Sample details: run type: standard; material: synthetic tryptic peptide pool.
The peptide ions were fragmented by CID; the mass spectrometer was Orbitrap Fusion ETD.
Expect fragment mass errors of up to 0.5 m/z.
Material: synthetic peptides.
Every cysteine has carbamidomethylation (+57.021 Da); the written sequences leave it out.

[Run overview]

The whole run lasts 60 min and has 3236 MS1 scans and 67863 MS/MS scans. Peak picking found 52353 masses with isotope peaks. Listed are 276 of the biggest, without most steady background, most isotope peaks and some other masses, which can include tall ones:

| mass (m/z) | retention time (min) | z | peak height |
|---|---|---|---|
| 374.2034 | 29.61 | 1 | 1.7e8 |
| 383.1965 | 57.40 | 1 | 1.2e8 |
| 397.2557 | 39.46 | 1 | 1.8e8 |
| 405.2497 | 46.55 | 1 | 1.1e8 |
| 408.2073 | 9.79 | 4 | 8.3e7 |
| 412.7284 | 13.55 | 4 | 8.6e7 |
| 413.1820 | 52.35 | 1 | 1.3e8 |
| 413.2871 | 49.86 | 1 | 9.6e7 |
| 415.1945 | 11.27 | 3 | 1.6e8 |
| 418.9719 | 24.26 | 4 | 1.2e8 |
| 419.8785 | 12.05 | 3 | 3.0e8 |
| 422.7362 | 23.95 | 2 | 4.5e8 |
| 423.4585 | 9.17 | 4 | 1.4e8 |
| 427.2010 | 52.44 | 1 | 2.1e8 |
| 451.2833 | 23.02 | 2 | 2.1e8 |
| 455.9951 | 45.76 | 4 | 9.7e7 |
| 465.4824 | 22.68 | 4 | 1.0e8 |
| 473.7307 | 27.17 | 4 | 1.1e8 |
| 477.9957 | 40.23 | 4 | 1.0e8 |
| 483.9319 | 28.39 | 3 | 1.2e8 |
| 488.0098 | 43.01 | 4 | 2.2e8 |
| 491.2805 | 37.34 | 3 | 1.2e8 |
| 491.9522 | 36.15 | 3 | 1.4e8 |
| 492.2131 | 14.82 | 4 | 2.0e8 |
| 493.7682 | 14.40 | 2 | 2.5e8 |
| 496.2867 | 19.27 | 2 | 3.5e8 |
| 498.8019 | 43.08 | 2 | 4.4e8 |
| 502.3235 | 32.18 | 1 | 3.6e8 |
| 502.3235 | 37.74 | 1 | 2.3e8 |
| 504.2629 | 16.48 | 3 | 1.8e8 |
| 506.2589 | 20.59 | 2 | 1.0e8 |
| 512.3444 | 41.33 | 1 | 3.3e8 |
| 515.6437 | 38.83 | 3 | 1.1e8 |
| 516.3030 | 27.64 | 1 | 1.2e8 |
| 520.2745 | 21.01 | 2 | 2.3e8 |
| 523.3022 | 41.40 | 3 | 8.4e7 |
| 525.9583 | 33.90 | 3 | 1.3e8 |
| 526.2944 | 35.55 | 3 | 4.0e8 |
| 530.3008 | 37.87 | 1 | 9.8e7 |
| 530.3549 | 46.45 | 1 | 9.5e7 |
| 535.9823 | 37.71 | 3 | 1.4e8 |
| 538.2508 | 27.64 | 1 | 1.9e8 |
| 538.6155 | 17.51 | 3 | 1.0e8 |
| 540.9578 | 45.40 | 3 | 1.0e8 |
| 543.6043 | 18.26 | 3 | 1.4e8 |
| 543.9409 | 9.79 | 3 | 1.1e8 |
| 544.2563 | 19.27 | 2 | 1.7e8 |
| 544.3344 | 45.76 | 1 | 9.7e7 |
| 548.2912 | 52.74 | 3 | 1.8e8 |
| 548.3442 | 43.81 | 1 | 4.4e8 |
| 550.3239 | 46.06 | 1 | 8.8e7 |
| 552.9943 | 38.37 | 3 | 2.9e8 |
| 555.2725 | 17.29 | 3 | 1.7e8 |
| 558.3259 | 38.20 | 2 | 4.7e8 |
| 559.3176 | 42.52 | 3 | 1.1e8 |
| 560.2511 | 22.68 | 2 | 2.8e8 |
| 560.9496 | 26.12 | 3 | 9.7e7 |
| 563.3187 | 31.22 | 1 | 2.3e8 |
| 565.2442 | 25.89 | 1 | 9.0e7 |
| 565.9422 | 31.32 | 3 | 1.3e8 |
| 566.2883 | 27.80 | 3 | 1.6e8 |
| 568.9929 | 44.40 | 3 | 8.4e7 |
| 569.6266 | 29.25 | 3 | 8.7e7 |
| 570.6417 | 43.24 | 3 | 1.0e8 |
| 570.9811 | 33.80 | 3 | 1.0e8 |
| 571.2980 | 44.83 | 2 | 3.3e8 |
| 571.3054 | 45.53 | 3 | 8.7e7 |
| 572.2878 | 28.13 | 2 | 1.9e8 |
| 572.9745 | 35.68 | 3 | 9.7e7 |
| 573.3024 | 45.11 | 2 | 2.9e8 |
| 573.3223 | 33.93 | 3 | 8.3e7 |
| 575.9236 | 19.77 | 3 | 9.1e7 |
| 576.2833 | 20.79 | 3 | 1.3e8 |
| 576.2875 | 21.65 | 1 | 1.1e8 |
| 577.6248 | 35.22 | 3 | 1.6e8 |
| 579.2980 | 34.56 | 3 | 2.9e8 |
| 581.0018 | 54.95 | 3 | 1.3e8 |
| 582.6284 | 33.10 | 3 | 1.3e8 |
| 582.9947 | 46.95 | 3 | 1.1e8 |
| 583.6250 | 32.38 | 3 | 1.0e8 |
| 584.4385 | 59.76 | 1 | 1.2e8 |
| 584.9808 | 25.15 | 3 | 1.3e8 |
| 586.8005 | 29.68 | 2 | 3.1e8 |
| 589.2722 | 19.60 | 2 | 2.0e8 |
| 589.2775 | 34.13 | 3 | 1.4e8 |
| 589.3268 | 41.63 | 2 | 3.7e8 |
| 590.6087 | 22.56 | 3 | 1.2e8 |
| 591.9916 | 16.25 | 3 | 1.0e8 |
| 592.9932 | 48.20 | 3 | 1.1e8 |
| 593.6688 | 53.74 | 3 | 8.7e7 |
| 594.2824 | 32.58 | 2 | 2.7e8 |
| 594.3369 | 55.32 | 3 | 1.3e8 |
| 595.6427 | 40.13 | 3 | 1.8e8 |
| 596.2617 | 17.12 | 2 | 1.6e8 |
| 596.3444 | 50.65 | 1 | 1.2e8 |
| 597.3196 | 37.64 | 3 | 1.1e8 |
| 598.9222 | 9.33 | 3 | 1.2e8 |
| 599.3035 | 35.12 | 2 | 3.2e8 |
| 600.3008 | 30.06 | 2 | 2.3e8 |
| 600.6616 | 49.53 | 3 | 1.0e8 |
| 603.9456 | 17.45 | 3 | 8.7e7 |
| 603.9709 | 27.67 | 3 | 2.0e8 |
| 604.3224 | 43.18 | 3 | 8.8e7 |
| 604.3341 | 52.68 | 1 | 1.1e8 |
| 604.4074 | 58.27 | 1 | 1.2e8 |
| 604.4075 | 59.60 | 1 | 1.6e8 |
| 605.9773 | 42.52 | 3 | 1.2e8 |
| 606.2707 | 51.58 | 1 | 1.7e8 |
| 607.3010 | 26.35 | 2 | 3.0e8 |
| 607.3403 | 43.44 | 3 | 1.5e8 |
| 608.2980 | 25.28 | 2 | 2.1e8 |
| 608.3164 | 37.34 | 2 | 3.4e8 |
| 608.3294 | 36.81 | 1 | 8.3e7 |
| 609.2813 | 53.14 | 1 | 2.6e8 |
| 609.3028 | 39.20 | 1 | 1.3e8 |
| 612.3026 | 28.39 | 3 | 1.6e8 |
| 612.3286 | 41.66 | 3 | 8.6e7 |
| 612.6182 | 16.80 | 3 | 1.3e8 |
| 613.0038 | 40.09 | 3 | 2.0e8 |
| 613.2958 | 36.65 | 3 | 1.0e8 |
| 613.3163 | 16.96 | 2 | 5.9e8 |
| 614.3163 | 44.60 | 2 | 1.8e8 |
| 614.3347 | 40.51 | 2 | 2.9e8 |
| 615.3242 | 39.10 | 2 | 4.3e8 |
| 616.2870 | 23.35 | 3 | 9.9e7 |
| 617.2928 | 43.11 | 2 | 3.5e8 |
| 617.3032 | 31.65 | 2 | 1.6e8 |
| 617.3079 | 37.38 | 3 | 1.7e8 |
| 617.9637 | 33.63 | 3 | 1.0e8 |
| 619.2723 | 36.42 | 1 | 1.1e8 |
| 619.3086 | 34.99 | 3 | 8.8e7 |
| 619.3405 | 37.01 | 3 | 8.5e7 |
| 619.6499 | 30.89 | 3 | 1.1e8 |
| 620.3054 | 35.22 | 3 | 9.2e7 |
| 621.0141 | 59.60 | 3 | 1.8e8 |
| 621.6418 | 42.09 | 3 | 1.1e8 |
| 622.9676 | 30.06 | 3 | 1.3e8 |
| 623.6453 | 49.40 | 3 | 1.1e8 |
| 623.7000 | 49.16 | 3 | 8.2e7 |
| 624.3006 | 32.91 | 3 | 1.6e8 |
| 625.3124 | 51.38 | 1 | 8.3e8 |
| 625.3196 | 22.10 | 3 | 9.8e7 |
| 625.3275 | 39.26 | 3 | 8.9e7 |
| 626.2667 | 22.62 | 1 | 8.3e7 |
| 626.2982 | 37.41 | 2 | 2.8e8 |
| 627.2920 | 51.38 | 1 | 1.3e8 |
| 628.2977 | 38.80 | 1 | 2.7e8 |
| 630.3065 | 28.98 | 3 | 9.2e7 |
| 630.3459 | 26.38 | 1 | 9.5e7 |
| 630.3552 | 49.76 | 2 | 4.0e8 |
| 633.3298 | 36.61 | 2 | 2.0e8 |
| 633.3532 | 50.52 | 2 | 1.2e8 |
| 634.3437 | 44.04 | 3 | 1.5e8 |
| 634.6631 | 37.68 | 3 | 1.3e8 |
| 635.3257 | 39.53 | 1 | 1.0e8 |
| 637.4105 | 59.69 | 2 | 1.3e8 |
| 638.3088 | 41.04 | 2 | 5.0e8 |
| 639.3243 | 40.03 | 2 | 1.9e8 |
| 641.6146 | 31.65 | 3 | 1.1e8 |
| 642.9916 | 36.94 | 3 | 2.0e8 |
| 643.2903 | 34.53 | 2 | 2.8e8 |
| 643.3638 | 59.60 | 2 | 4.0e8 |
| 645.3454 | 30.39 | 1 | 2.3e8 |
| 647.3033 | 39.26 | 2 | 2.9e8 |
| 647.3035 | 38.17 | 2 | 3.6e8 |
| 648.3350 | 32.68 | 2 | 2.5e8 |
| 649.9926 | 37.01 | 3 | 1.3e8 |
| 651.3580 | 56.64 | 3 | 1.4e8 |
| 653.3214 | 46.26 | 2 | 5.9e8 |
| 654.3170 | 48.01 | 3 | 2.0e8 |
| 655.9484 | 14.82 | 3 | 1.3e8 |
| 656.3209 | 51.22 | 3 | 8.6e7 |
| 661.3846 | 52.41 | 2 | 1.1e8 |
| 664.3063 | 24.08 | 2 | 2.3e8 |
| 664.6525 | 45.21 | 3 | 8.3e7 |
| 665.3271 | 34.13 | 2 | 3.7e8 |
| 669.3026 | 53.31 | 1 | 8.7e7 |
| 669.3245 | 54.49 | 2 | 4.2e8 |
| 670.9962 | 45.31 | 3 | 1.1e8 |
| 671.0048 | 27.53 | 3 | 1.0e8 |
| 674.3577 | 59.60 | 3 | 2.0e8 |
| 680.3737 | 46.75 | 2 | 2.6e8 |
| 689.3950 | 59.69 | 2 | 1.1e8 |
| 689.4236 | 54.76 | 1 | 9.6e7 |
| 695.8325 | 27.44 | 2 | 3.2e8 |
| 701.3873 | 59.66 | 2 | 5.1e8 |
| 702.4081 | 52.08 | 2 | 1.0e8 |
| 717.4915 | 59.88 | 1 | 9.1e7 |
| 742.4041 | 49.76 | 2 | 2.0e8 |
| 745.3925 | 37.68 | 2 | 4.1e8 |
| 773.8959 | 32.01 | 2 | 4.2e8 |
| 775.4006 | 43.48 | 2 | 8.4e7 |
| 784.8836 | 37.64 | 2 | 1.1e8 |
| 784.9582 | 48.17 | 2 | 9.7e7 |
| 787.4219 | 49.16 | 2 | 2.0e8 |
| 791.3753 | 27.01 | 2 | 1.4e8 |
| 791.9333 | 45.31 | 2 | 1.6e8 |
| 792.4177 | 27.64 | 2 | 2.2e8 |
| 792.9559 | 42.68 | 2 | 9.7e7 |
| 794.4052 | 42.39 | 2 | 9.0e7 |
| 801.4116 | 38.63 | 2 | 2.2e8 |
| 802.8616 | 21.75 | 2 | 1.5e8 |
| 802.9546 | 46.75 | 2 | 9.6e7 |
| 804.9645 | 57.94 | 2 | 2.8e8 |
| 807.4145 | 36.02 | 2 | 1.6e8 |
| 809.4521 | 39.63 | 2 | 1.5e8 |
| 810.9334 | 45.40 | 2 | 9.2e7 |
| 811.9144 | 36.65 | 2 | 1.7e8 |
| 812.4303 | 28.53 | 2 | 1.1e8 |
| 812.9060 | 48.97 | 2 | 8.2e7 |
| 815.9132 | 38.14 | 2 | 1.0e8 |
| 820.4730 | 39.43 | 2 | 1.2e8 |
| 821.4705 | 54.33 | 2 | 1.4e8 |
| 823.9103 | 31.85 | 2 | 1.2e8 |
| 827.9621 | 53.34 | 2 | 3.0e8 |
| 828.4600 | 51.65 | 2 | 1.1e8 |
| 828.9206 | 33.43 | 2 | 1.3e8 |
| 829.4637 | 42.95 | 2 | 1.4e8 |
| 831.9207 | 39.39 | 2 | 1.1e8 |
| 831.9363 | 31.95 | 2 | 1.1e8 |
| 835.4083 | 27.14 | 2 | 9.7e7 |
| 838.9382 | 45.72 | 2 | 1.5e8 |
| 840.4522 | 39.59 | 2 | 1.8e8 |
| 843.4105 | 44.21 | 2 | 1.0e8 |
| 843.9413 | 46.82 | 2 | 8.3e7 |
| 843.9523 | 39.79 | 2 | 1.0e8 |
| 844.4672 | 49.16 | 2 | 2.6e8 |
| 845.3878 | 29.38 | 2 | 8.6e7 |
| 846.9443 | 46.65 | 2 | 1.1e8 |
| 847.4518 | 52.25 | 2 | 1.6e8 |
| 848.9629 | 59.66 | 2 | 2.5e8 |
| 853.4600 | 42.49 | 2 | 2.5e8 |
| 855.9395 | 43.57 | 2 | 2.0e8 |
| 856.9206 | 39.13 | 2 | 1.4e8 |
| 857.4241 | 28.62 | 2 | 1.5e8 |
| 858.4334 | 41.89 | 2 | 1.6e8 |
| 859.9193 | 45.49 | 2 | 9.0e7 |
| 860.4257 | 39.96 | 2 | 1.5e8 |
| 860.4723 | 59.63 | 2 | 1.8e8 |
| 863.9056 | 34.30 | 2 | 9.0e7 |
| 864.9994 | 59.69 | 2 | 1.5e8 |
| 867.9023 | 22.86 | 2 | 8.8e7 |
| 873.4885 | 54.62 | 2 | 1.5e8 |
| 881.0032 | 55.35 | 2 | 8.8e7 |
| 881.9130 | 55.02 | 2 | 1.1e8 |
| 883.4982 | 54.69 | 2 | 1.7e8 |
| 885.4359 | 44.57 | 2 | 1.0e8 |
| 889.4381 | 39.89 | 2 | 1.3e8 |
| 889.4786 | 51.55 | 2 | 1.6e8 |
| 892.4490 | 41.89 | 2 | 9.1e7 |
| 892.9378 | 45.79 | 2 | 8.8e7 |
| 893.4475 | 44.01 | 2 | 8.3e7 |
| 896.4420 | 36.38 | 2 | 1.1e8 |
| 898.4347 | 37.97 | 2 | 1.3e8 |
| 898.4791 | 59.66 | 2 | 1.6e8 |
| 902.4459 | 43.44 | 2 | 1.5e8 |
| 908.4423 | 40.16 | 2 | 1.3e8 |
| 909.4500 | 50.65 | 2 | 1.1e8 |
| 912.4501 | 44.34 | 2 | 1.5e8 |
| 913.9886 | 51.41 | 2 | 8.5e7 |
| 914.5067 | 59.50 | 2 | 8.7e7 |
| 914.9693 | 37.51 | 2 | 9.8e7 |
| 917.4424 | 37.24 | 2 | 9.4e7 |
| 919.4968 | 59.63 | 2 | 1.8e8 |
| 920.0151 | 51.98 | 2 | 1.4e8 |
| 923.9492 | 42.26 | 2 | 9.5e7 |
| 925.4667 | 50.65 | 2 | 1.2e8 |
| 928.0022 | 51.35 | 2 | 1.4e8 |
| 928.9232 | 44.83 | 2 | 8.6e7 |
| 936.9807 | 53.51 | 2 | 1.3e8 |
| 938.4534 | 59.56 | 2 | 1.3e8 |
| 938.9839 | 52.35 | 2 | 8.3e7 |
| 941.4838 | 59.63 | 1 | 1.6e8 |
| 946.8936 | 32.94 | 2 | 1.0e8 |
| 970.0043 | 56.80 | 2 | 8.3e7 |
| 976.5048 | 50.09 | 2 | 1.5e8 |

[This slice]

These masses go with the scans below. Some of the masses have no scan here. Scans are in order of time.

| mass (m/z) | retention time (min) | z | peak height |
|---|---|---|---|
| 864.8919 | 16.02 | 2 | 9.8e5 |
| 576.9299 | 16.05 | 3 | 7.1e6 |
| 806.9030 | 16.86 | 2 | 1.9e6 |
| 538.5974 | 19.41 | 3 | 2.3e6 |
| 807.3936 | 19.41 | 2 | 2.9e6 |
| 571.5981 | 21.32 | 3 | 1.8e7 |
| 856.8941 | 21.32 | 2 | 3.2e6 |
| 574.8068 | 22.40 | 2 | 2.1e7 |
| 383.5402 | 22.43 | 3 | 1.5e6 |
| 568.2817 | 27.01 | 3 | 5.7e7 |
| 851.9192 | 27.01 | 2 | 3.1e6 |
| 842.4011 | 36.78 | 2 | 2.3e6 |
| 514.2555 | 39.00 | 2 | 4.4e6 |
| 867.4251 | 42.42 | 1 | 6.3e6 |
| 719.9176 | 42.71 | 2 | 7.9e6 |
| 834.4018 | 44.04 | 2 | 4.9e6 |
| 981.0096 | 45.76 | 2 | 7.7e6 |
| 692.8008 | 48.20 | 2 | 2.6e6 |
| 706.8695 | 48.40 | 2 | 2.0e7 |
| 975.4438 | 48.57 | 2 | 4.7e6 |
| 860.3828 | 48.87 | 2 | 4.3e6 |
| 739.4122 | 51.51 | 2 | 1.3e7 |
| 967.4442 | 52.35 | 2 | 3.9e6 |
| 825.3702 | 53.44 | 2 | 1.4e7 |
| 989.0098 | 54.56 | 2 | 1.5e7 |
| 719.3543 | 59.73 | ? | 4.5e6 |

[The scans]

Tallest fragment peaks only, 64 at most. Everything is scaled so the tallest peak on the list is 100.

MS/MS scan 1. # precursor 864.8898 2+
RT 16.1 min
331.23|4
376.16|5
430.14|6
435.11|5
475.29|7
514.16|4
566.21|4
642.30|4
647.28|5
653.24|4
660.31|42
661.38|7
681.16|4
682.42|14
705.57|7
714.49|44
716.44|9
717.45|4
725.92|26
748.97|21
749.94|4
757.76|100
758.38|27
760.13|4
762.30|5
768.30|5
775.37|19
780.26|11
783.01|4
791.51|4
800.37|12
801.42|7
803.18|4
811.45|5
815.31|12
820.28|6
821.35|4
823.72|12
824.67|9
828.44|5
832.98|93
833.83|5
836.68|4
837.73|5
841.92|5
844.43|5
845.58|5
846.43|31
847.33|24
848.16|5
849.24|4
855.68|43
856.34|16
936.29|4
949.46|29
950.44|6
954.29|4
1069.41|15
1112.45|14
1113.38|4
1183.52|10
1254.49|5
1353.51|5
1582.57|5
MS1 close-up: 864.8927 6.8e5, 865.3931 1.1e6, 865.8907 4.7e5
Peak annotations:
mz,ion
376.16,y3 +NDK
660.31,y6 +GKV
775.37,y7 +N(+0.98)
949.46,y9 +SS
1112.45,y10 +Y
1183.52,y11 +A
714.49,y13^2 +PM(+15.99)
757.76,y14^2 +S
815.31,y15^2 +D
780.26,b7
954.29,b9 +SS
1069.41,b10 +N(+0.98)
1254.49,b12 +GK
1353.51,b13 +V
1582.57,b15 +ND
642.30,y6-H2O
758.38,y7-NH3
844.43,y8-H2O
748.97,y14-H2O^2
762.30,b7-H2O
936.29,b9-H2O
855.68,p-H2O^2
661.38,y6+i
950.44,y9+i
1113.38,y10+i
First choice: VDSPM(+15.99)AYSSN(+0.98)GKVNDK
How sure: 99%
Next best: none found

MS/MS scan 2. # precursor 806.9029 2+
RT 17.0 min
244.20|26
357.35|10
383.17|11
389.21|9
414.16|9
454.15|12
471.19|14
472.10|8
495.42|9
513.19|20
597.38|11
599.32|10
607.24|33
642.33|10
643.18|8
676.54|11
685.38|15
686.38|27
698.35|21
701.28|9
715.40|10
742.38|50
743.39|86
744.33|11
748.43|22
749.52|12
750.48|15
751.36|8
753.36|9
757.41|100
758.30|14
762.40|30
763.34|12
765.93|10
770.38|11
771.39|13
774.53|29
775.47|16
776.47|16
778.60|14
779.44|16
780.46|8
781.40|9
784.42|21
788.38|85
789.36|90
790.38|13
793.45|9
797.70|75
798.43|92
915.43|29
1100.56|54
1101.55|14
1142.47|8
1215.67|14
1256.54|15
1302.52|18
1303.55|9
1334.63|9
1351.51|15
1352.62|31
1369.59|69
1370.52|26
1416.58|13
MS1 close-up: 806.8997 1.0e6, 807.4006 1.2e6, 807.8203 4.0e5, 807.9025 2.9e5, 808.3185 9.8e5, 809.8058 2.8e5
Peak annotations:
mz,ion
244.20,y2 +PK
357.35,y3 +L
471.19,y4 +N
599.32,y5 +Q
686.38,y6 +S
915.43,y8 +TQ
1100.56,y10 +GQ
1215.67,y11 +D
1302.52,y12 +S
1416.58,y13 +N
757.41,y14^2 +P
513.19,b5
698.35,b7 +GQ
1142.47,b11
1256.54,b12 +N
1369.59,b13 +L
781.40,b8-H2O
1351.51,b13-H2O
1352.62,b13-NH3
771.39,a8
797.70,p-H2O^2
1101.55,y10+i
1303.55,y12+i
1370.52,b13+i
First choice: VPNSDGQTQSQNLPK
How sure: 99%
Next best: none found

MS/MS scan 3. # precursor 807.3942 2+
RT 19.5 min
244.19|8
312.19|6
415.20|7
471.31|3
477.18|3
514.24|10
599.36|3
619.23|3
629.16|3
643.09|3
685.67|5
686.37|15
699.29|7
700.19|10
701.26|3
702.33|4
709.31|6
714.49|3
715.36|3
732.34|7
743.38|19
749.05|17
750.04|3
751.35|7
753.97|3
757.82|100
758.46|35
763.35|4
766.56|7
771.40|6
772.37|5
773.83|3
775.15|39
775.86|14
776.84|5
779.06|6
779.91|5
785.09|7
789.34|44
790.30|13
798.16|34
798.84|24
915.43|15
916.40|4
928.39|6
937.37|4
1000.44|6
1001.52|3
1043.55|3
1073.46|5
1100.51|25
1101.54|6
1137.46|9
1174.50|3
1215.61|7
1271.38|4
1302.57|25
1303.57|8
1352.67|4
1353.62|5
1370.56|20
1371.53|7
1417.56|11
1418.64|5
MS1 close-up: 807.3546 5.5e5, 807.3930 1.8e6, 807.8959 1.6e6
Relative to scan 2, this peptide measures about 0.98 Da heavier. The peaks in common include scan 2's y4, y5, y6, y8, y10, y11, y12 and y14^2.
Peak annotations:
mz,ion
244.19,y2 +PK
471.31,y4 +NL
599.36,y5 +Q
686.37,y6 +S
915.43,y8 +TQ
1043.55,y9 +Q
1100.51,y10 +G
1215.61,y11 +D
1302.57,y12 +S
1417.56,y13 +N(+0.98)
709.31,y13^2
757.82,y14^2 +P
312.19,b3 +VPN(+0.98)
514.24,b5 +SD
699.29,b7 +GQ
928.39,b9 +TQ
1370.56,b13
700.19,y13-H2O^2
749.05,y14-H2O^2
1352.67,b13-H2O
1353.62,b13-NH3
798.16,p-H2O^2
916.40,y8+i
1101.54,y10+i
1303.57,y12+i
1371.53,b13+i
1418.64,y13+i
First choice: VPN(+0.98)SDGQTQSQNLPK
How sure: 99%
Next best: none found

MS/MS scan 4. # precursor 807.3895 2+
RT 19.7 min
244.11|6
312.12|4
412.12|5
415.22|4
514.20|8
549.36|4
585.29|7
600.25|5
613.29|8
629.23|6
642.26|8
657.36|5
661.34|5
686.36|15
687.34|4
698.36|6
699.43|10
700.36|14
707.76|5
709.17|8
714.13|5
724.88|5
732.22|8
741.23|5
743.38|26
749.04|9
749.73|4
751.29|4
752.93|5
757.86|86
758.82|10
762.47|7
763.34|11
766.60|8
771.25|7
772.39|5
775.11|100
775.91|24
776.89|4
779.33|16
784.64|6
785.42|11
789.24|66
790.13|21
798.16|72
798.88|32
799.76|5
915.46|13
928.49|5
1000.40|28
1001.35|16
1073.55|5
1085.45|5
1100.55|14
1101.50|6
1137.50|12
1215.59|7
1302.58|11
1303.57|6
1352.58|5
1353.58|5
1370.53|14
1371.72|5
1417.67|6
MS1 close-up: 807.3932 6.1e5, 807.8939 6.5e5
Same precursor as scan 3 and at about the same time. Shared peaks include scan 3's y6, y8, y10, y11, y12, y13, y13^2 and y14^2.
Peak annotations:
mz,ion
244.11,y2 +PK
686.36,y6
915.46,y8 +TQ
1100.55,y10 +GQ
1215.59,y11 +D
1302.58,y12 +S
1417.67,y13 +N(+0.98)
709.17,y13^2
757.86,y14^2 +P
312.12,b3 +VPN(+0.98)
514.20,b5 +SD
699.43,b7 +GQ
928.49,b9 +TQ
1370.53,b13
700.36,y13-H2O^2
749.04,y14-H2O^2
1352.58,b13-H2O
798.16,p-H2O^2
687.34,y6+i
1101.50,y10+i
1303.57,y12+i
1371.72,b13+i
First choice: VPN(+0.98)SDGQTQSQNLPK
How sure: 98%
Next best: none found

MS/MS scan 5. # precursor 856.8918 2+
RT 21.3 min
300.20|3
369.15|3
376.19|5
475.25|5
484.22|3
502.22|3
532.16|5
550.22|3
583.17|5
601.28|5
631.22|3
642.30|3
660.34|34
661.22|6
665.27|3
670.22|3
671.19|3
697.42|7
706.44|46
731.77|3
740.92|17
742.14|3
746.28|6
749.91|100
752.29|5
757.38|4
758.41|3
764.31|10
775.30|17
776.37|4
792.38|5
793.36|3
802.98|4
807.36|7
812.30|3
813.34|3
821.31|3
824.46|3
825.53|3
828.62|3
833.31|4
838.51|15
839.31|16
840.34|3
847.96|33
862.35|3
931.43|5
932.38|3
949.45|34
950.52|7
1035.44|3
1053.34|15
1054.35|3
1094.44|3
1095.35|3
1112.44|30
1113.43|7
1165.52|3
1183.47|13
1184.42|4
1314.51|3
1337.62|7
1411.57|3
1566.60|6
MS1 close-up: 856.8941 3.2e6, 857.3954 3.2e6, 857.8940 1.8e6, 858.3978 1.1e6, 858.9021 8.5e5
Against scan 1, this peptide measures about 16.00 Da lighter. Shared peaks include that scan's y3, y6, y7, y9, y10 and y11. Moved by the same mass, divided by the ion's charge: scan 1's b7 to 764.31, b10 to 1053.34, b13 to 1337.62, b15 to 1566.60, y13^2 to 706.44.
Peak annotations:
mz,ion
376.19,y3 +NDK
475.25,y4 +V
660.34,y6 +GK
775.30,y7 +N(+0.98)
862.35,y8 +S
949.45,y9 +S
1112.44,y10 +Y
1183.47,y11 +A
1314.51,y12 +M
1411.57,y13 +P
706.44,y13^2
749.91,y14^2 +S
807.36,y15^2 +D
601.28,b6
764.31,b7 +Y
1053.34,b10 +SSN(+0.98)
1337.62,b13 +GKV
1566.60,b15 +ND
642.30,y6-H2O
757.38,y7-H2O
931.43,y9-H2O
1094.44,y10-H2O
1095.35,y10-NH3
1165.52,y11-H2O
740.92,y14-H2O^2
583.17,b6-H2O
746.28,b7-H2O
833.31,b8-H2O
1035.44,b10-H2O
502.22,a5
847.96,p-H2O^2
661.22,y6+i
776.37,y7+i
950.52,y9+i
1054.35,b10+i
1113.43,y10+i
1184.42,y11+i
First choice: VDSPMAYSSN(+0.98)GKVNDK
How sure: 99%
Next best: none found

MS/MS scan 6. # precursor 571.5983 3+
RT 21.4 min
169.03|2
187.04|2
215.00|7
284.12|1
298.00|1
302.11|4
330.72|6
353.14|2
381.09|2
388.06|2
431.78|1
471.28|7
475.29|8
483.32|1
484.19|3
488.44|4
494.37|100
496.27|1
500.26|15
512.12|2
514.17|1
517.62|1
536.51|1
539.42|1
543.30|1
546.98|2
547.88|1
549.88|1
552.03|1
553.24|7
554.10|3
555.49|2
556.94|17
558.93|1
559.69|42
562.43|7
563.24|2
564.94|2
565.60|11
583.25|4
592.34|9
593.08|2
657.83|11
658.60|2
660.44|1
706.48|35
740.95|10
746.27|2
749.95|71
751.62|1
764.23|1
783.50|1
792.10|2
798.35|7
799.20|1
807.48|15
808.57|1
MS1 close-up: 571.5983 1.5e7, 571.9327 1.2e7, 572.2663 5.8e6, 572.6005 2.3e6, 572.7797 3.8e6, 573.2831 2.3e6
The same neutral mass as scan 5, at another charge and at about the same time. Recurring here: that scan's y13^2, y14^2 and y15^2.
Peak annotations:
mz,ion
330.72,y6^2
556.94,y10^2
592.34,y11^2 +A
657.83,y12^2 +M
706.48,y13^2 +P
471.28,y13^3
749.95,y14^2 +S
500.26,y14^3
807.48,y15^2 +D
215.00,b2 +VD
302.11,b3 +S
740.95,y14-H2O^2
494.37,y14-H2O^3
798.35,y15-H2O^2
746.27,b7-H2O
475.29,y4 or y9^2
565.60,p-H2O^3
First choice: VDSPMAYSSN(+0.98)GKVNDK
How sure: 95%
Next best: none found

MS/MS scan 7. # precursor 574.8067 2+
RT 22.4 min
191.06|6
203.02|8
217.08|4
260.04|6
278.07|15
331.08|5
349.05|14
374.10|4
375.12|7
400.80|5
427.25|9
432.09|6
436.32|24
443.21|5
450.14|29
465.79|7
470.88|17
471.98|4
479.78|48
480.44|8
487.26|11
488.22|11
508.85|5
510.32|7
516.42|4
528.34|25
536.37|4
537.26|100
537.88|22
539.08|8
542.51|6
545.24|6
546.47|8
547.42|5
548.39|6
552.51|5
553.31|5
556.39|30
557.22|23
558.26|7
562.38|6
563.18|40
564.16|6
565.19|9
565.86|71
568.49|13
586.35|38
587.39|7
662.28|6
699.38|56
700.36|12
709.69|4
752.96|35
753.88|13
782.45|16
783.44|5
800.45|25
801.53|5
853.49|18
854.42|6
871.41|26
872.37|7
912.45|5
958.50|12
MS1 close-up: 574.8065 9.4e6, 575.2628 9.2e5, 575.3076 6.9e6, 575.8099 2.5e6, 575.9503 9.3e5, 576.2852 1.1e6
Peak annotations:
mz,ion
191.06,y2 +DG
278.07,y3 +S
349.05,y4 +A
450.14,y5 +T
563.18,y6 +L
662.28,y7 +V
912.45,y9 +HL
374.10,b3 +VHH
487.26,b4 +L
586.35,b5 +V
699.38,b6 +L
800.45,b7 +T
871.41,b8 +A
436.32,b8^2
958.50,b9 +S
479.78,b9^2
537.26,b10^2 +D
260.04,y3-H2O
331.08,y4-H2O
432.09,y5-H2O
545.24,y6-H2O
782.45,b7-H2O
853.49,b8-H2O
565.86,p-H2O^2
564.16,y6+i
587.39,b5+i
700.36,b6+i
783.44,b7-H2O+i
801.53,b7+i
854.42,b8-H2O+i
872.37,b8+i
First choice: VHHLVLTASDG
How sure: 99%
Next best: none found

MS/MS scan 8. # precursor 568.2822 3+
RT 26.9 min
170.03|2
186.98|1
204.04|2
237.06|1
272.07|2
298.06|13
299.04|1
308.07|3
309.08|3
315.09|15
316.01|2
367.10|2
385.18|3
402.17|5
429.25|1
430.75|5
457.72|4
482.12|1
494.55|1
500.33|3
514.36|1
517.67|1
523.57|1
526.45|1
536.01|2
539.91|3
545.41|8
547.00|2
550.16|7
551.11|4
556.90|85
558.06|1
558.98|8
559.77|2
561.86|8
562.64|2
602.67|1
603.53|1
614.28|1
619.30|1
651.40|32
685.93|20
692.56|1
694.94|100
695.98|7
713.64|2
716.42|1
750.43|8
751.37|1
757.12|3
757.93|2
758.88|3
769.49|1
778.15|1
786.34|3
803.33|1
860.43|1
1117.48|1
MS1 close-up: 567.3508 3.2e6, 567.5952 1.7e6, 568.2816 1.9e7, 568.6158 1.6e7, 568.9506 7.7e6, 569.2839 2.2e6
Peak annotations:
mz,ion
272.07,y2 +PR
430.75,y8^2
545.41,y10^2 +TQ
651.40,y12^2 +PD
694.94,y13^2 +S
758.88,y14^2 +Q
315.09,b2 +WQ
786.34,y7-NH3
685.93,y13-H2O^2
298.06,b2-NH3
First choice: WQSPDTQGPSPHLPR
How sure: 99%
Next best: none found

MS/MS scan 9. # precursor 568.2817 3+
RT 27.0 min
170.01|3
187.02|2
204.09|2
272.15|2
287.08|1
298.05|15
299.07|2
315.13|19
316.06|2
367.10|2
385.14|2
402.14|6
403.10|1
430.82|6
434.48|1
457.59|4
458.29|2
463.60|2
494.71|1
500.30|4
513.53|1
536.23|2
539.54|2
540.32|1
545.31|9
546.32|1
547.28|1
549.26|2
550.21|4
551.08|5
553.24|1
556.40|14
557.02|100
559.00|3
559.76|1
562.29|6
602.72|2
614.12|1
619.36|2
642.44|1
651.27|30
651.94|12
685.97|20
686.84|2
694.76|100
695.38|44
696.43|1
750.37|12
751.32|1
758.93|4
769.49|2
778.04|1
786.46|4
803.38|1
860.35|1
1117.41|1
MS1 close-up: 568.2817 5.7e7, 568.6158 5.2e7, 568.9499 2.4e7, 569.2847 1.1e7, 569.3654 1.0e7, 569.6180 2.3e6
Same precursor as scan 8 and at about the same time. Recurring here: that scan's b2, y2, y8^2, y10^2, y12^2, y13^2 and y14^2.
Peak annotations:
mz,ion
272.15,y2 +PR
430.82,y8^2
545.31,y10^2 +TQ
651.27,y12^2 +PD
694.76,y13^2 +S
758.93,y14^2 +Q
315.13,b2 +WQ
367.10,y3-H2O
786.46,y7-NH3
685.97,y13-H2O^2
298.05,b2-NH3
750.37,y14-NH3^2 or y14-H2O^2
562.29,p-H2O^3
First choice: WQSPDTQGPSPHLPR
How sure: 99%
Next best: none found

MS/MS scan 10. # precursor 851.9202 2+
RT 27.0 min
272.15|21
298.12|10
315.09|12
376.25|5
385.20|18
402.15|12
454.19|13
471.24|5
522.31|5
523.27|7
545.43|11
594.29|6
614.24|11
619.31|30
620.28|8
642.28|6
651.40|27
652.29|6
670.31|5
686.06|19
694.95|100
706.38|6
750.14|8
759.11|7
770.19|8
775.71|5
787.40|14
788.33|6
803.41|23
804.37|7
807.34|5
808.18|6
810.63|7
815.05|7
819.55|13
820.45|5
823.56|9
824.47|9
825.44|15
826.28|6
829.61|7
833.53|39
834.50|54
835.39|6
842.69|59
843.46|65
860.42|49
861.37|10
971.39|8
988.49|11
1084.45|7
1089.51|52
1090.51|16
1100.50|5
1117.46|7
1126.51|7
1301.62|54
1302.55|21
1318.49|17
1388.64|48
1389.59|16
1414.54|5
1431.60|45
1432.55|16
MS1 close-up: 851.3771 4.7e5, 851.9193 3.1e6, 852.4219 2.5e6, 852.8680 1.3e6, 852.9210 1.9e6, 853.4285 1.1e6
Same neutral mass as scan 8, at another charge and at about the same time. Shared peaks include that scan's b2, y2, y10^2, y12^2 and y13^2.
Peak annotations:
mz,ion
272.15,y2 +PR
385.20,y3 +L
522.31,y4 +H
619.31,y5 +P
706.38,y6 +S
803.41,y7 +P
860.42,y8 +G
988.49,y9 +Q
1089.51,y10 +T
545.43,y10^2
1301.62,y12 +PD
651.40,y12^2
1388.64,y13 +S
694.95,y13^2
315.09,b2 +WQ
402.15,b3 +S
614.24,b5 +PD
1084.45,b10
1318.49,b12 +PH
1431.60,b13 +L
971.39,y9-NH3
642.28,y12-H2O^2
298.12,b2-NH3
825.44,b7-H2O
1414.54,b13-NH3
471.24,a4
842.69,p-H2O^2
620.28,y5+i
804.37,y7+i
861.37,y8+i
1090.51,y10+i
1302.55,y12+i
1389.59,y13+i
1432.55,b13+i
First choice: WQSPDTQGPSPHLPR
How sure: 99%
Next best: none found

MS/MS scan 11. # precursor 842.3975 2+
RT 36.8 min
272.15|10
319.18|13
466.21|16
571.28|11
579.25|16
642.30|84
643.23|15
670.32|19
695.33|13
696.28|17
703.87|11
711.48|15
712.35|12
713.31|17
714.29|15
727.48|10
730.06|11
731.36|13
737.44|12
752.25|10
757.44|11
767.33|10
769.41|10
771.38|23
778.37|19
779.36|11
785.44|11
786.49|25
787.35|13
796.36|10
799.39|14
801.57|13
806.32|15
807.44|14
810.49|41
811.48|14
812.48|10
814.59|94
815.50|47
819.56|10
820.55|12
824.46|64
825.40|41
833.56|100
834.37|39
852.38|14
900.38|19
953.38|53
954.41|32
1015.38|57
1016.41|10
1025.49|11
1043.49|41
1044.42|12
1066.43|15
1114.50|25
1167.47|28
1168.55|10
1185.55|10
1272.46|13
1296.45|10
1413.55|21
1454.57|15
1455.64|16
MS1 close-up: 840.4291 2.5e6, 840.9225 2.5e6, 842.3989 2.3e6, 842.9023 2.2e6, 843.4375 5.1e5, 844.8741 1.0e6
Peak annotations:
mz,ion
319.18,y3 +DGK
466.21,y4 +M(+15.99)
579.25,y5 +L
852.38,y7 +CI
953.38,y8 +T
1066.43,y9 +I
1167.47,y10 +T
1296.45,y11 +E
1454.57,y13 +GT
731.36,b7
713.31,b7-H2O
833.56,p-H2O^2
954.41,y8+i
1168.55,y10+i
1455.64,y13+i
First choice: TQGTETITCILM(+15.99)DGK
How sure: 99%
Next best: none found

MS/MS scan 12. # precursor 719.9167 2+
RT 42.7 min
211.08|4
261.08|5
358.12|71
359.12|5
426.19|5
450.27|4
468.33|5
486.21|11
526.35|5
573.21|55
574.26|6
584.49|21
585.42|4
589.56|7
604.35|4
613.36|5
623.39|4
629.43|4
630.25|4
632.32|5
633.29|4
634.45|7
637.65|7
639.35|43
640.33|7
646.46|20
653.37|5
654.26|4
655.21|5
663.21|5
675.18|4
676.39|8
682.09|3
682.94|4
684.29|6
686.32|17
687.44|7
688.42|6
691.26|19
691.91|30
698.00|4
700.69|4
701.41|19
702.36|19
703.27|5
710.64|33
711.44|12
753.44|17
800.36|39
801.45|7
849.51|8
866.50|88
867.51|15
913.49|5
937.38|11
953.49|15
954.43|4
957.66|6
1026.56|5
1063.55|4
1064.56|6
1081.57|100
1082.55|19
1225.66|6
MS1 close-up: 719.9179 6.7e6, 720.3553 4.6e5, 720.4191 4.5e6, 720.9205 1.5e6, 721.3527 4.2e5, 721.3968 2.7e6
Peak annotations:
mz,ion
261.08,y2 +LE
358.12,y3 +P
486.21,y4 +Q
573.21,y5 +S
686.32,y6 +I
800.36,y7 +N
913.49,y8 +L
1026.56,y9 +L
1225.66,y11 +AK
613.36,y11^2
526.35,b5
639.35,b6 +L
753.44,b7 +N
866.50,b8 +I
953.49,b9 +S
1081.57,b10 +Q
646.46,b12^2 +PL
849.51,b8-NH3
1063.55,b10-H2O
1064.56,b10-NH3
710.64,p-H2O^2
359.12,y3+i
574.26,y5+i
640.33,b6+i
687.44,y6+i
801.45,y7+i
867.51,b8+i
954.43,b9+i
1082.55,b10+i
First choice: NVAKLLNISQPLE
How sure: 99%
Next best: none found

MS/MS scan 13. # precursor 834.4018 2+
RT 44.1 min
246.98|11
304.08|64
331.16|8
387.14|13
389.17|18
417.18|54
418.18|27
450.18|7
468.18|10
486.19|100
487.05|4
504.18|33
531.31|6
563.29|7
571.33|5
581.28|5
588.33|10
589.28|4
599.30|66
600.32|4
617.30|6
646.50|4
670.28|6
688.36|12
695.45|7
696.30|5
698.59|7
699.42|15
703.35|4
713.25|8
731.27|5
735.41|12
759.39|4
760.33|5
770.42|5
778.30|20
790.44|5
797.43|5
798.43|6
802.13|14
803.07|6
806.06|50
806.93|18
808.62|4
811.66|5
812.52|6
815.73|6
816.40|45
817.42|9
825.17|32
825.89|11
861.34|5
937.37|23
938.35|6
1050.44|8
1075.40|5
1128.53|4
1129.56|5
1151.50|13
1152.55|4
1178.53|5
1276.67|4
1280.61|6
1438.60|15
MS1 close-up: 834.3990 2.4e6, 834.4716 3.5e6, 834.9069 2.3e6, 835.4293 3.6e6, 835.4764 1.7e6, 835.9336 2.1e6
Relative to scan 11, this peptide measures about 15.99 Da lighter. Recurring here: that scan's b7. Shifted by that mass: scan 11's y4 to 450.18, y5 to 563.29, y8 to 937.37, y9 to 1050.44, y10 to 1151.50.
Peak annotations:
mz,ion
450.18,y4
563.29,y5 +L
937.37,y8 +TCI
1050.44,y9 +I
1151.50,y10 +T
1280.61,y11 +E
1438.60,y13 +GT
731.27,b7
713.25,b7-H2O
703.35,a7
825.17,p-H2O^2
938.35,y8+i
1152.55,y10+i
First choice: TQGTETITCILMDGK
How sure: 90%
Next best: none found

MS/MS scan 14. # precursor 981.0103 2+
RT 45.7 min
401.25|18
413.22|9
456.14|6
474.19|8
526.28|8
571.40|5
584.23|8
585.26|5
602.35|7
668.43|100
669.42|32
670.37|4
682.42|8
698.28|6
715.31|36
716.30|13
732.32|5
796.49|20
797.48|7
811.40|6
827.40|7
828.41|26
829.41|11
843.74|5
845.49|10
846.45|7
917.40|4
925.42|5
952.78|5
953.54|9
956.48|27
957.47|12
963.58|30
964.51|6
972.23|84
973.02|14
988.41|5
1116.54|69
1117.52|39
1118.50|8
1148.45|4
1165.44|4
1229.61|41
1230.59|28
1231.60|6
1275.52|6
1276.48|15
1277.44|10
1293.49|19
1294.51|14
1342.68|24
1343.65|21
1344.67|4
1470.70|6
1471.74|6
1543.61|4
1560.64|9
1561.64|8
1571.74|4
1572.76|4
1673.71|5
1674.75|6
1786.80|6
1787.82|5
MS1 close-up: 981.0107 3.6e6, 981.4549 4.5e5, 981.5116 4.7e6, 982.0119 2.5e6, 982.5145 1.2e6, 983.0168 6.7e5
Peak annotations:
mz,ion
401.25,y3 +IIR
571.40,y5 +GL
668.43,y6 +P
796.49,y7 +Q
956.48,y8 +C
1116.54,y9 +C
1229.61,y10 +L
1342.68,y11 +L
1470.70,y12 +Q
1571.74,y13 +T
732.32,b6
845.49,b7 +L
1165.44,b9 +CC
1293.49,b10 +Q
1560.64,b13 +PGL
1673.71,b14 +I
1786.80,b15 +I
474.19,b4-NH3
602.35,b5-NH3
715.31,b6-NH3
827.40,b7-H2O
828.41,b7-NH3
988.41,b8-NH3
1148.45,b9-NH3
1275.52,b10-H2O
1276.48,b10-NH3
1543.61,b13-NH3
972.23,p-H2O^2
669.42,y6+i
716.30,b6-NH3+i
797.48,y7+i
829.41,b7-NH3+i
846.45,b7+i
957.47,y8+i
1117.52,y9+i
1230.59,y10+i
1277.44,b10-NH3+i
1294.51,b10+i
1343.65,y11+i
1471.74,y12+i
1561.64,b13+i
1572.76,y13+i
1674.75,b14+i
1787.82,b15+i
First choice: QFNTQLLCCQPGLIIR
How sure: 99%
Next best: none found

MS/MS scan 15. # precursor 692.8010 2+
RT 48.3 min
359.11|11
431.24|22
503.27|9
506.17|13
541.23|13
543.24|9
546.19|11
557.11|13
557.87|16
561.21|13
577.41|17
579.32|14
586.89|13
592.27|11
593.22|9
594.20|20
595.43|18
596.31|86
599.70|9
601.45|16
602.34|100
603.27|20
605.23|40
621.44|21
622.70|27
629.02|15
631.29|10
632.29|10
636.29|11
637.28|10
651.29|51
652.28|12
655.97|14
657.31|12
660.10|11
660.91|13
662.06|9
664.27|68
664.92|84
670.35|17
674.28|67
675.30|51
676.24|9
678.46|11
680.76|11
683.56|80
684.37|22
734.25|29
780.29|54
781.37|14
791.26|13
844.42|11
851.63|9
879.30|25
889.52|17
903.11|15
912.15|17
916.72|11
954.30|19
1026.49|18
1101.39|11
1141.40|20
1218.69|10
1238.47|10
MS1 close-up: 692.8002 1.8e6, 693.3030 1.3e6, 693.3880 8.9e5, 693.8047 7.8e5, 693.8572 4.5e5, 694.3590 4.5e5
Peak annotations:
mz,ion
431.24,y3 +FHQ
594.20,y4 +Y
651.29,y5 +G
780.29,y6 +E
879.30,y7 +V
1026.49,y8 +F
1141.40,y9 +D
664.27,y10^2 +W
359.11,b3 +GWD
506.17,b4 +F
605.23,b5 +V
734.25,b6 +E
791.26,b7 +G
954.30,b8 +Y
1101.39,b9 +F
1238.47,b10 +H
683.56,p-H2O^2
652.28,y5+i
781.37,y6+i
First choice: GWDFVEGYFHQ
How sure: 99%
Next best: none found

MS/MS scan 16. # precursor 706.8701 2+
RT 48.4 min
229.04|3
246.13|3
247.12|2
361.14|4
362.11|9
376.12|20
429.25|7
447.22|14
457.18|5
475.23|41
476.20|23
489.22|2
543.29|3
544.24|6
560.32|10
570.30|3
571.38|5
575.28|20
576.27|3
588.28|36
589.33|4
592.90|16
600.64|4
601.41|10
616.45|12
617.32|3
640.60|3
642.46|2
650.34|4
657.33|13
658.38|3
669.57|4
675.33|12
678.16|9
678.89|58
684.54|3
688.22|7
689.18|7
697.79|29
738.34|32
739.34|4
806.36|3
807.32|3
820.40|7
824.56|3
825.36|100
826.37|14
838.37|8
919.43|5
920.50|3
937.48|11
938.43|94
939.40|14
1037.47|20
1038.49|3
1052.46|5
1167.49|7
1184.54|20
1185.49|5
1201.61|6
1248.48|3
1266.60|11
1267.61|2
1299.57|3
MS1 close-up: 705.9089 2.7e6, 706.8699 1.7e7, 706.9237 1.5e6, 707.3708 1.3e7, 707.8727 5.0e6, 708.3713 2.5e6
Peak annotations:
mz,ion
246.13,y2 +VK
361.14,y3 +D
476.20,y4 +D
575.28,y5 +V
738.34,y6 +Y
825.36,y7 +S
938.43,y8 +L
1037.47,y9 +V
1184.54,y10 +F
592.90,y10^2
1299.57,y11 +D
650.34,y11^2
229.04,b2 +ID
376.12,b3 +F
475.23,b4 +V
588.28,b5 +L
675.33,b6 +S
838.37,b7 +Y
937.48,b8 +V
1052.46,b9 +D
1167.49,b10 +D
1266.60,b11 +V
807.32,y7-H2O
457.18,b4-H2O
570.30,b5-H2O
657.33,b6-H2O
820.40,b7-H2O
919.43,b8-H2O
447.22,a4
560.32,a5
697.79,p-H2O^2
576.27,y5+i
589.33,b5+i
658.38,b6-H2O+i
739.34,y6+i
826.37,y7+i
939.40,y8+i
1038.49,y9+i
1185.49,y10+i
1267.61,b11+i
First choice: IDFVLSYVDDVK
How sure: 99%
Next best: none found

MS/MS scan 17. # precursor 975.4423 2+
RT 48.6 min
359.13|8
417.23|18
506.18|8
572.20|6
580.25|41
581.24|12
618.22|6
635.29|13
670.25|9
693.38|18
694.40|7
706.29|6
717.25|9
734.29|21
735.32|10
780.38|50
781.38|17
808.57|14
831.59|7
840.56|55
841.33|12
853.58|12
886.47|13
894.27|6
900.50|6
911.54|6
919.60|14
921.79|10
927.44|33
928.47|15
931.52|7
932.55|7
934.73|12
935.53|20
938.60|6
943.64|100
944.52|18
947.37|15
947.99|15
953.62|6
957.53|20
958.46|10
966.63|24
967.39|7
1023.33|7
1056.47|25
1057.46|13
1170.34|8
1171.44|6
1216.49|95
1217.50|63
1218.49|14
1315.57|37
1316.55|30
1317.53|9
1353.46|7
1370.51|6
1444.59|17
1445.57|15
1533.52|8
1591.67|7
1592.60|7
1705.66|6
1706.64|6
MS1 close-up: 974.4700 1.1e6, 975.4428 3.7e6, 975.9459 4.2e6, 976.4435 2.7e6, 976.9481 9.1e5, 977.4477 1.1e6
Peak annotations:
mz,ion
417.23,y3 +LER
580.25,y4 +Y
693.38,y5 +L
780.38,y6 +S
927.44,y7 +F
1056.47,y8 +E
1216.49,y9 +C
1315.57,y10 +V
1444.59,y11 +E
1591.67,y12 +M(+15.99)
1705.66,y13 +N
853.58,y13^2
359.13,b3 +PFN
506.18,b4 +M(+15.99)
635.29,b5 +E
734.29,b6 +V
894.27,b7 +C
1023.33,b8 +E
1170.34,b9 +F
1370.51,b11 +SL
1533.52,b12 +Y
618.22,b5-NH3
717.25,b6-NH3
1353.46,b11-NH3
706.29,a6
966.63,p-H2O^2
581.24,y4+i
694.40,y5+i
735.32,b6+i
781.38,y6+i
928.47,y7+i
1057.46,y8+i
1171.44,b9+i
1217.50,y9+i
1316.55,y10+i
1445.57,y11+i
1592.60,y12+i
1706.64,y13+i
First choice: PFNM(+15.99)EVCEFSLYLER
How sure: 99%
Next best: none found

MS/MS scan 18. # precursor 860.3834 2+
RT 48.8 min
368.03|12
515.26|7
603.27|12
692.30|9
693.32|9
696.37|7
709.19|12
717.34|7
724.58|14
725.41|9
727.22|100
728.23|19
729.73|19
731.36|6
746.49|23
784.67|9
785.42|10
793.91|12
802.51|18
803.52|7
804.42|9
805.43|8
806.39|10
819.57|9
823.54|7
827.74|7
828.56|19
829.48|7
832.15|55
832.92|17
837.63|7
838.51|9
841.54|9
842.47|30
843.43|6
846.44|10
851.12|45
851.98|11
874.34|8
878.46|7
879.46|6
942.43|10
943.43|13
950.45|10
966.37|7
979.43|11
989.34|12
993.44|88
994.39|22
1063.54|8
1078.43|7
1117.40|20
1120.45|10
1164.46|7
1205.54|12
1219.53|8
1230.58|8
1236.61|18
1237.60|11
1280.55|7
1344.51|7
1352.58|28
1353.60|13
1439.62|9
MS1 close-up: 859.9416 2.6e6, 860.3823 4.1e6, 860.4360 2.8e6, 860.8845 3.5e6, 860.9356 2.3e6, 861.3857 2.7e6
Peak annotations:
mz,ion
368.03,y3 +SM(+15.99)D
515.26,y4 +F
727.22,y6 +PD
874.34,y7 +F
989.34,y8 +D
1117.40,y9 +K
1230.58,y10 +L
1344.51,y11 +N
746.49,y12^2 +F
603.27,b5
731.36,b6 +K
846.44,b7 +D
993.44,b8 +F
1205.54,b10 +PD
1352.58,b11 +F
1439.62,b12 +S
793.91,b13^2 +M(+15.99)
709.19,y6-H2O
851.12,p-H2O^2
728.23,y6+i
994.39,b8+i
1353.60,b11+i
First choice: VEFNLKDFPDFSM(+15.99)D
How sure: 99%
Next best: none found

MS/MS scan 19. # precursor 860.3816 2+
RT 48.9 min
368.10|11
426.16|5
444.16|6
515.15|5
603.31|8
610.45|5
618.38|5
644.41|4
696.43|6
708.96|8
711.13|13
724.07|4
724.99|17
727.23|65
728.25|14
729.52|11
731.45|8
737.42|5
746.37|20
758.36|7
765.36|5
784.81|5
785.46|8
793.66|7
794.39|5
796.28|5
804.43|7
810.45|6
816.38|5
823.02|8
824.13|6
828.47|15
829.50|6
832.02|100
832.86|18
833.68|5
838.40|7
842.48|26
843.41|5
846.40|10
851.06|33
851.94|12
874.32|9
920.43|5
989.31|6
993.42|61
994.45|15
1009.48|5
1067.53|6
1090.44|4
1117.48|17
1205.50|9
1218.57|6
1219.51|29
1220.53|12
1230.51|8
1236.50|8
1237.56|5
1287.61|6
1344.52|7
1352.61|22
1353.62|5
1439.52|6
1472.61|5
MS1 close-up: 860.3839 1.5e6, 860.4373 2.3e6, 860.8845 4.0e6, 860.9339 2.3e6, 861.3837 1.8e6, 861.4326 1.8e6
The same precursor as scan 18 and at about the same time. The peaks in common include that scan's y4, y6, y7, y8, y9, y10, y11 and y12^2.
Peak annotations:
mz,ion
368.10,y3 +SM(+15.99)D
515.15,y4 +F
727.23,y6 +PD
874.32,y7 +F
989.31,y8 +D
1117.48,y9 +K
1230.51,y10 +L
1344.52,y11 +N
746.37,y12^2 +F
603.31,b5
731.45,b6 +K
846.40,b7 +D
993.42,b8 +F
1090.44,b9 +P
1205.50,b10 +D
1352.61,b11 +F
1439.52,b12 +S
828.47,b7-H2O
851.06,p-H2O^2
728.25,y6+i
994.45,b8+i
1353.62,b11+i
First choice: VEFNLKDFPDFSM(+15.99)D
How sure: 99%
Next best: none found

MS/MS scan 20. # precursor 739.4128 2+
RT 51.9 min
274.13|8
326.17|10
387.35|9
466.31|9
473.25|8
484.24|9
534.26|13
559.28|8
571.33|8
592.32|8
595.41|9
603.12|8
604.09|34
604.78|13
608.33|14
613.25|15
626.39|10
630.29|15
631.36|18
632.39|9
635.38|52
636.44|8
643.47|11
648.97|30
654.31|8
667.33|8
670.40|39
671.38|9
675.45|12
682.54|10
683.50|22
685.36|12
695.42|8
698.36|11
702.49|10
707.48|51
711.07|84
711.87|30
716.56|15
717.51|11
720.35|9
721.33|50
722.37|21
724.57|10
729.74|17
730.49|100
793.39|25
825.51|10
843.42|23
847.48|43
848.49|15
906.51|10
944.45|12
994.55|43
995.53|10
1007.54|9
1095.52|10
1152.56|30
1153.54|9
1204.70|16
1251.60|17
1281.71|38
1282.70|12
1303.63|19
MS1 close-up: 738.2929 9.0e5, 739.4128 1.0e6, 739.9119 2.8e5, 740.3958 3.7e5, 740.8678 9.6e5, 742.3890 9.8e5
Peak annotations:
mz,ion
274.13,y2 +VR
387.35,y3 +L
534.26,y4 +M(+15.99)
635.38,y5 +T
847.48,y7 +LV
994.55,y8 +F
1095.52,y9 +T
1152.56,y10 +G
1281.71,y11 +E
326.17,b3 +PVE
484.24,b5 +GT
631.36,b6 +F
843.42,b8 +LV
944.45,b9 +T
1204.70,b11 +M(+15.99)L
1303.63,b12 +V
613.25,b6-H2O
825.51,b8-H2O
730.49,p-H2O^2
632.39,b6+i
636.44,y5+i
848.49,y7+i
995.53,y8+i
1153.54,y10+i
1282.70,y11+i
First choice: PVEGTFLVTM(+15.99)LVR
How sure: 90%
Next best: none found

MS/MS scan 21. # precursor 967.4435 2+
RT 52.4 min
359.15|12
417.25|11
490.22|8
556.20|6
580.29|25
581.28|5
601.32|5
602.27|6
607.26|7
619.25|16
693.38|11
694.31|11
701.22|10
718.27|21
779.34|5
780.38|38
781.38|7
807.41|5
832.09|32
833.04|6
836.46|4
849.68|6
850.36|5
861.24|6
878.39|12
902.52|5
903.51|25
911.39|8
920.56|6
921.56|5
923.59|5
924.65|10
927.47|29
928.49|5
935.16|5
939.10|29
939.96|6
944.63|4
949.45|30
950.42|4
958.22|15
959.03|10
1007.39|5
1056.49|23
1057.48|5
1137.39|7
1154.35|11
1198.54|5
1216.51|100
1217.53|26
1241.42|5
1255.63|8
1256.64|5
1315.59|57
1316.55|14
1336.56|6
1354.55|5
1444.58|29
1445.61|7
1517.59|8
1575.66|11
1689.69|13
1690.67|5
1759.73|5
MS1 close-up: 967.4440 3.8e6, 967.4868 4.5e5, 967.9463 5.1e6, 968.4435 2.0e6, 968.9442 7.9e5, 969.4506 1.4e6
Relative to scan 17, this peptide measures about 16.00 Da lighter. The peaks in common include that scan's y4, y5, y6, y7, y8, y9, y10 and y11. Shifted by that mass: scan 17's b4 to 490.22, b5 to 619.25, b6 to 718.27, b7 to 878.39, b8 to 1007.39.
Peak annotations:
mz,ion
417.25,y3 +LER
580.29,y4 +Y
693.38,y5 +L
780.38,y6 +S
927.47,y7 +F
1056.49,y8 +E
1216.51,y9 +C
1315.59,y10 +V
1444.58,y11 +E
1575.66,y12 +M
1689.69,y13 +N
359.15,b3 +PFN
490.22,b4 +M
619.25,b5 +E
718.27,b6 +V
878.39,b7 +C
1007.39,b8 +E
1154.35,b9 +F
1241.42,b10 +S
1354.55,b11 +L
1517.59,b12 +Y
1759.73,b14 +LE
1198.54,y9-H2O
779.34,y12-H2O^2
836.46,y13-H2O^2
601.32,b5-H2O
602.27,b5-NH3
701.22,b6-NH3
861.24,b7-NH3
1137.39,b9-NH3
1336.56,b11-H2O
850.36,a7
958.22,p-H2O^2
581.28,y4+i
781.38,y6+i
928.49,y7+i
1057.48,y8+i
1217.53,y9+i
1316.55,y10+i
1445.61,y11+i
1690.67,y13+i
First choice: PFNMEVCEFSLYLER
How sure: 99%
Next best: none found

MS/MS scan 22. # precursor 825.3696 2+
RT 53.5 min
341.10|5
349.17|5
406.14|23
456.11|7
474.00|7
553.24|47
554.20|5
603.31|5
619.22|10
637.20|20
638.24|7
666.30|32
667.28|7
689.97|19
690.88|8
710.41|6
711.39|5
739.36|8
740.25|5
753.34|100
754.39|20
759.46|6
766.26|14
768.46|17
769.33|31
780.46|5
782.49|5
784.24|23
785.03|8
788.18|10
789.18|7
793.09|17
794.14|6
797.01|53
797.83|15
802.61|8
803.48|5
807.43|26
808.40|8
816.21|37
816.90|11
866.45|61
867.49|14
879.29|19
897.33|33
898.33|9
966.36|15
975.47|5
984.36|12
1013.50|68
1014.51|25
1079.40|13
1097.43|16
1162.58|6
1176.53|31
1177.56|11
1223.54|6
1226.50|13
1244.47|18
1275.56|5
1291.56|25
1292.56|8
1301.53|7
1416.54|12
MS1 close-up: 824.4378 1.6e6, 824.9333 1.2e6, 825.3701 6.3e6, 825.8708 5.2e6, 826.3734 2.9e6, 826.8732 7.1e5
Peak annotations:
mz,ion
349.17,y3 +DSK
406.14,y4 +G
553.24,y5 +F
666.30,y6 +L
753.34,y7 +S
866.45,y8 +L
1013.50,y9 +F
1176.53,y10 +Y
1291.56,y11 +D
739.36,y13^2 +GE
797.01,y14^2 +D
474.00,b5
637.20,b6 +Y
784.24,b7 +F
897.33,b8 +L
984.36,b9 +S
1097.43,b10 +L
1244.47,b11 +F
1301.53,b12 +G
1416.54,b13 +D
341.10,b4-H2O
456.11,b5-H2O
619.22,b6-H2O
766.26,b7-H2O
879.29,b8-H2O
966.36,b9-H2O
1079.40,b10-H2O
1226.50,b11-H2O
816.21,p-H2O^2
554.20,y5+i
638.24,b6+i
667.28,y6+i
754.39,y7+i
867.49,y8+i
898.33,b8+i
1014.51,y9+i
1177.56,y10+i
1292.56,y11+i
First choice: GDGEDYFLSLFGDSK
How sure: 99%
Next best: none found

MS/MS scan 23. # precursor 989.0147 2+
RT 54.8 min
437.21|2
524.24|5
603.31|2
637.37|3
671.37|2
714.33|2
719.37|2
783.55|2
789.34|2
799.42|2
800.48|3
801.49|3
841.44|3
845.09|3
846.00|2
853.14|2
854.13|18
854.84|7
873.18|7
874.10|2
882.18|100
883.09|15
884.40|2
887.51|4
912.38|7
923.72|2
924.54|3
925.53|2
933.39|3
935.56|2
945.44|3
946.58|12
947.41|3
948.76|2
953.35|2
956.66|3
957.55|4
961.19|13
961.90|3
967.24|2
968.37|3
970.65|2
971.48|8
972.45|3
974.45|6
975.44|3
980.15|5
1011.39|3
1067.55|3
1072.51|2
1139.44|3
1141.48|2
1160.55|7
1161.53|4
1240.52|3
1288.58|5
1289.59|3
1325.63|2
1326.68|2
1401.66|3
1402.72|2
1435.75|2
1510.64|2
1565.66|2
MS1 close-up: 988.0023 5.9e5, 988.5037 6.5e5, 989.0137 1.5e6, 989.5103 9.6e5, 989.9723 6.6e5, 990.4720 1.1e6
Peak annotations:
mz,ion
437.21,y3 +YVR
524.24,y4 +S
637.37,y5 +L
887.51,y7 +SY
974.45,y8 +S
1288.58,y10 +QW
1401.66,y11 +L
882.18,y14^2 +PTY
671.37,b6-H2O
799.42,b7-H2O
1072.51,b9-H2O
980.15,p-H2O^2
975.44,y8+i
1289.59,y10+i
1402.72,y11+i
First choice: TIPTYLQWSSYLSYVR
How sure: 99%
Next best: none found

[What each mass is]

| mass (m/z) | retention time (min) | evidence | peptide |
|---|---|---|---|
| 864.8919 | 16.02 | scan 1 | VDSPM(+15.99)AYSSN(+0.98)GKVNDK |
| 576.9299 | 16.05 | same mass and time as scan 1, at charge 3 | VDSPM(+15.99)AYSSN(+0.98)GKVNDK |
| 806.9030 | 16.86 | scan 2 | VPNSDGQTQSQNLPK |
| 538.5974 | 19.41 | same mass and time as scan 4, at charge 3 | VPN(+0.98)SDGQTQSQNLPK |
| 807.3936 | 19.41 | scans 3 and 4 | VPN(+0.98)SDGQTQSQNLPK |
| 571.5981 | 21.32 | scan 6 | VDSPMAYSSN(+0.98)GKVNDK |
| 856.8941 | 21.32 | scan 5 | VDSPMAYSSN(+0.98)GKVNDK |
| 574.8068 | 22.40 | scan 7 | VHHLVLTASDG |
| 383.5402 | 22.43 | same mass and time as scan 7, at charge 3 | VHHLVLTASDG |
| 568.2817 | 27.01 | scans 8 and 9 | WQSPDTQGPSPHLPR |
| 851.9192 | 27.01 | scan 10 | WQSPDTQGPSPHLPR |
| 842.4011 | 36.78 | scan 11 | TQGTETITCILM(+15.99)DGK |
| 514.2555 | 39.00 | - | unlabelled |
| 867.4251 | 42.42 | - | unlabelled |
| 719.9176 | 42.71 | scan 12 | NVAKLLNISQPLE |
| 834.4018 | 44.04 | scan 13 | TQGTETITCILMDGK |
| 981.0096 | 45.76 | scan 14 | QFNTQLLCCQPGLIIR |
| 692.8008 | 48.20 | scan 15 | GWDFVEGYFHQ |
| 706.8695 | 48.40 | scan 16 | IDFVLSYVDDVK |
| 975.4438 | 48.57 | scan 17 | PFNM(+15.99)EVCEFSLYLER |
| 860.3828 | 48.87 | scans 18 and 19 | VEFNLKDFPDFSM(+15.99)D |
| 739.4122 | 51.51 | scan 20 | PVEGTFLVTM(+15.99)LVR |
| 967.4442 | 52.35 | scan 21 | PFNMEVCEFSLYLER |
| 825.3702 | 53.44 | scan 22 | GDGEDYFLSLFGDSK |
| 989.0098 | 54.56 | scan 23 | TIPTYLQWSSYLSYVR |
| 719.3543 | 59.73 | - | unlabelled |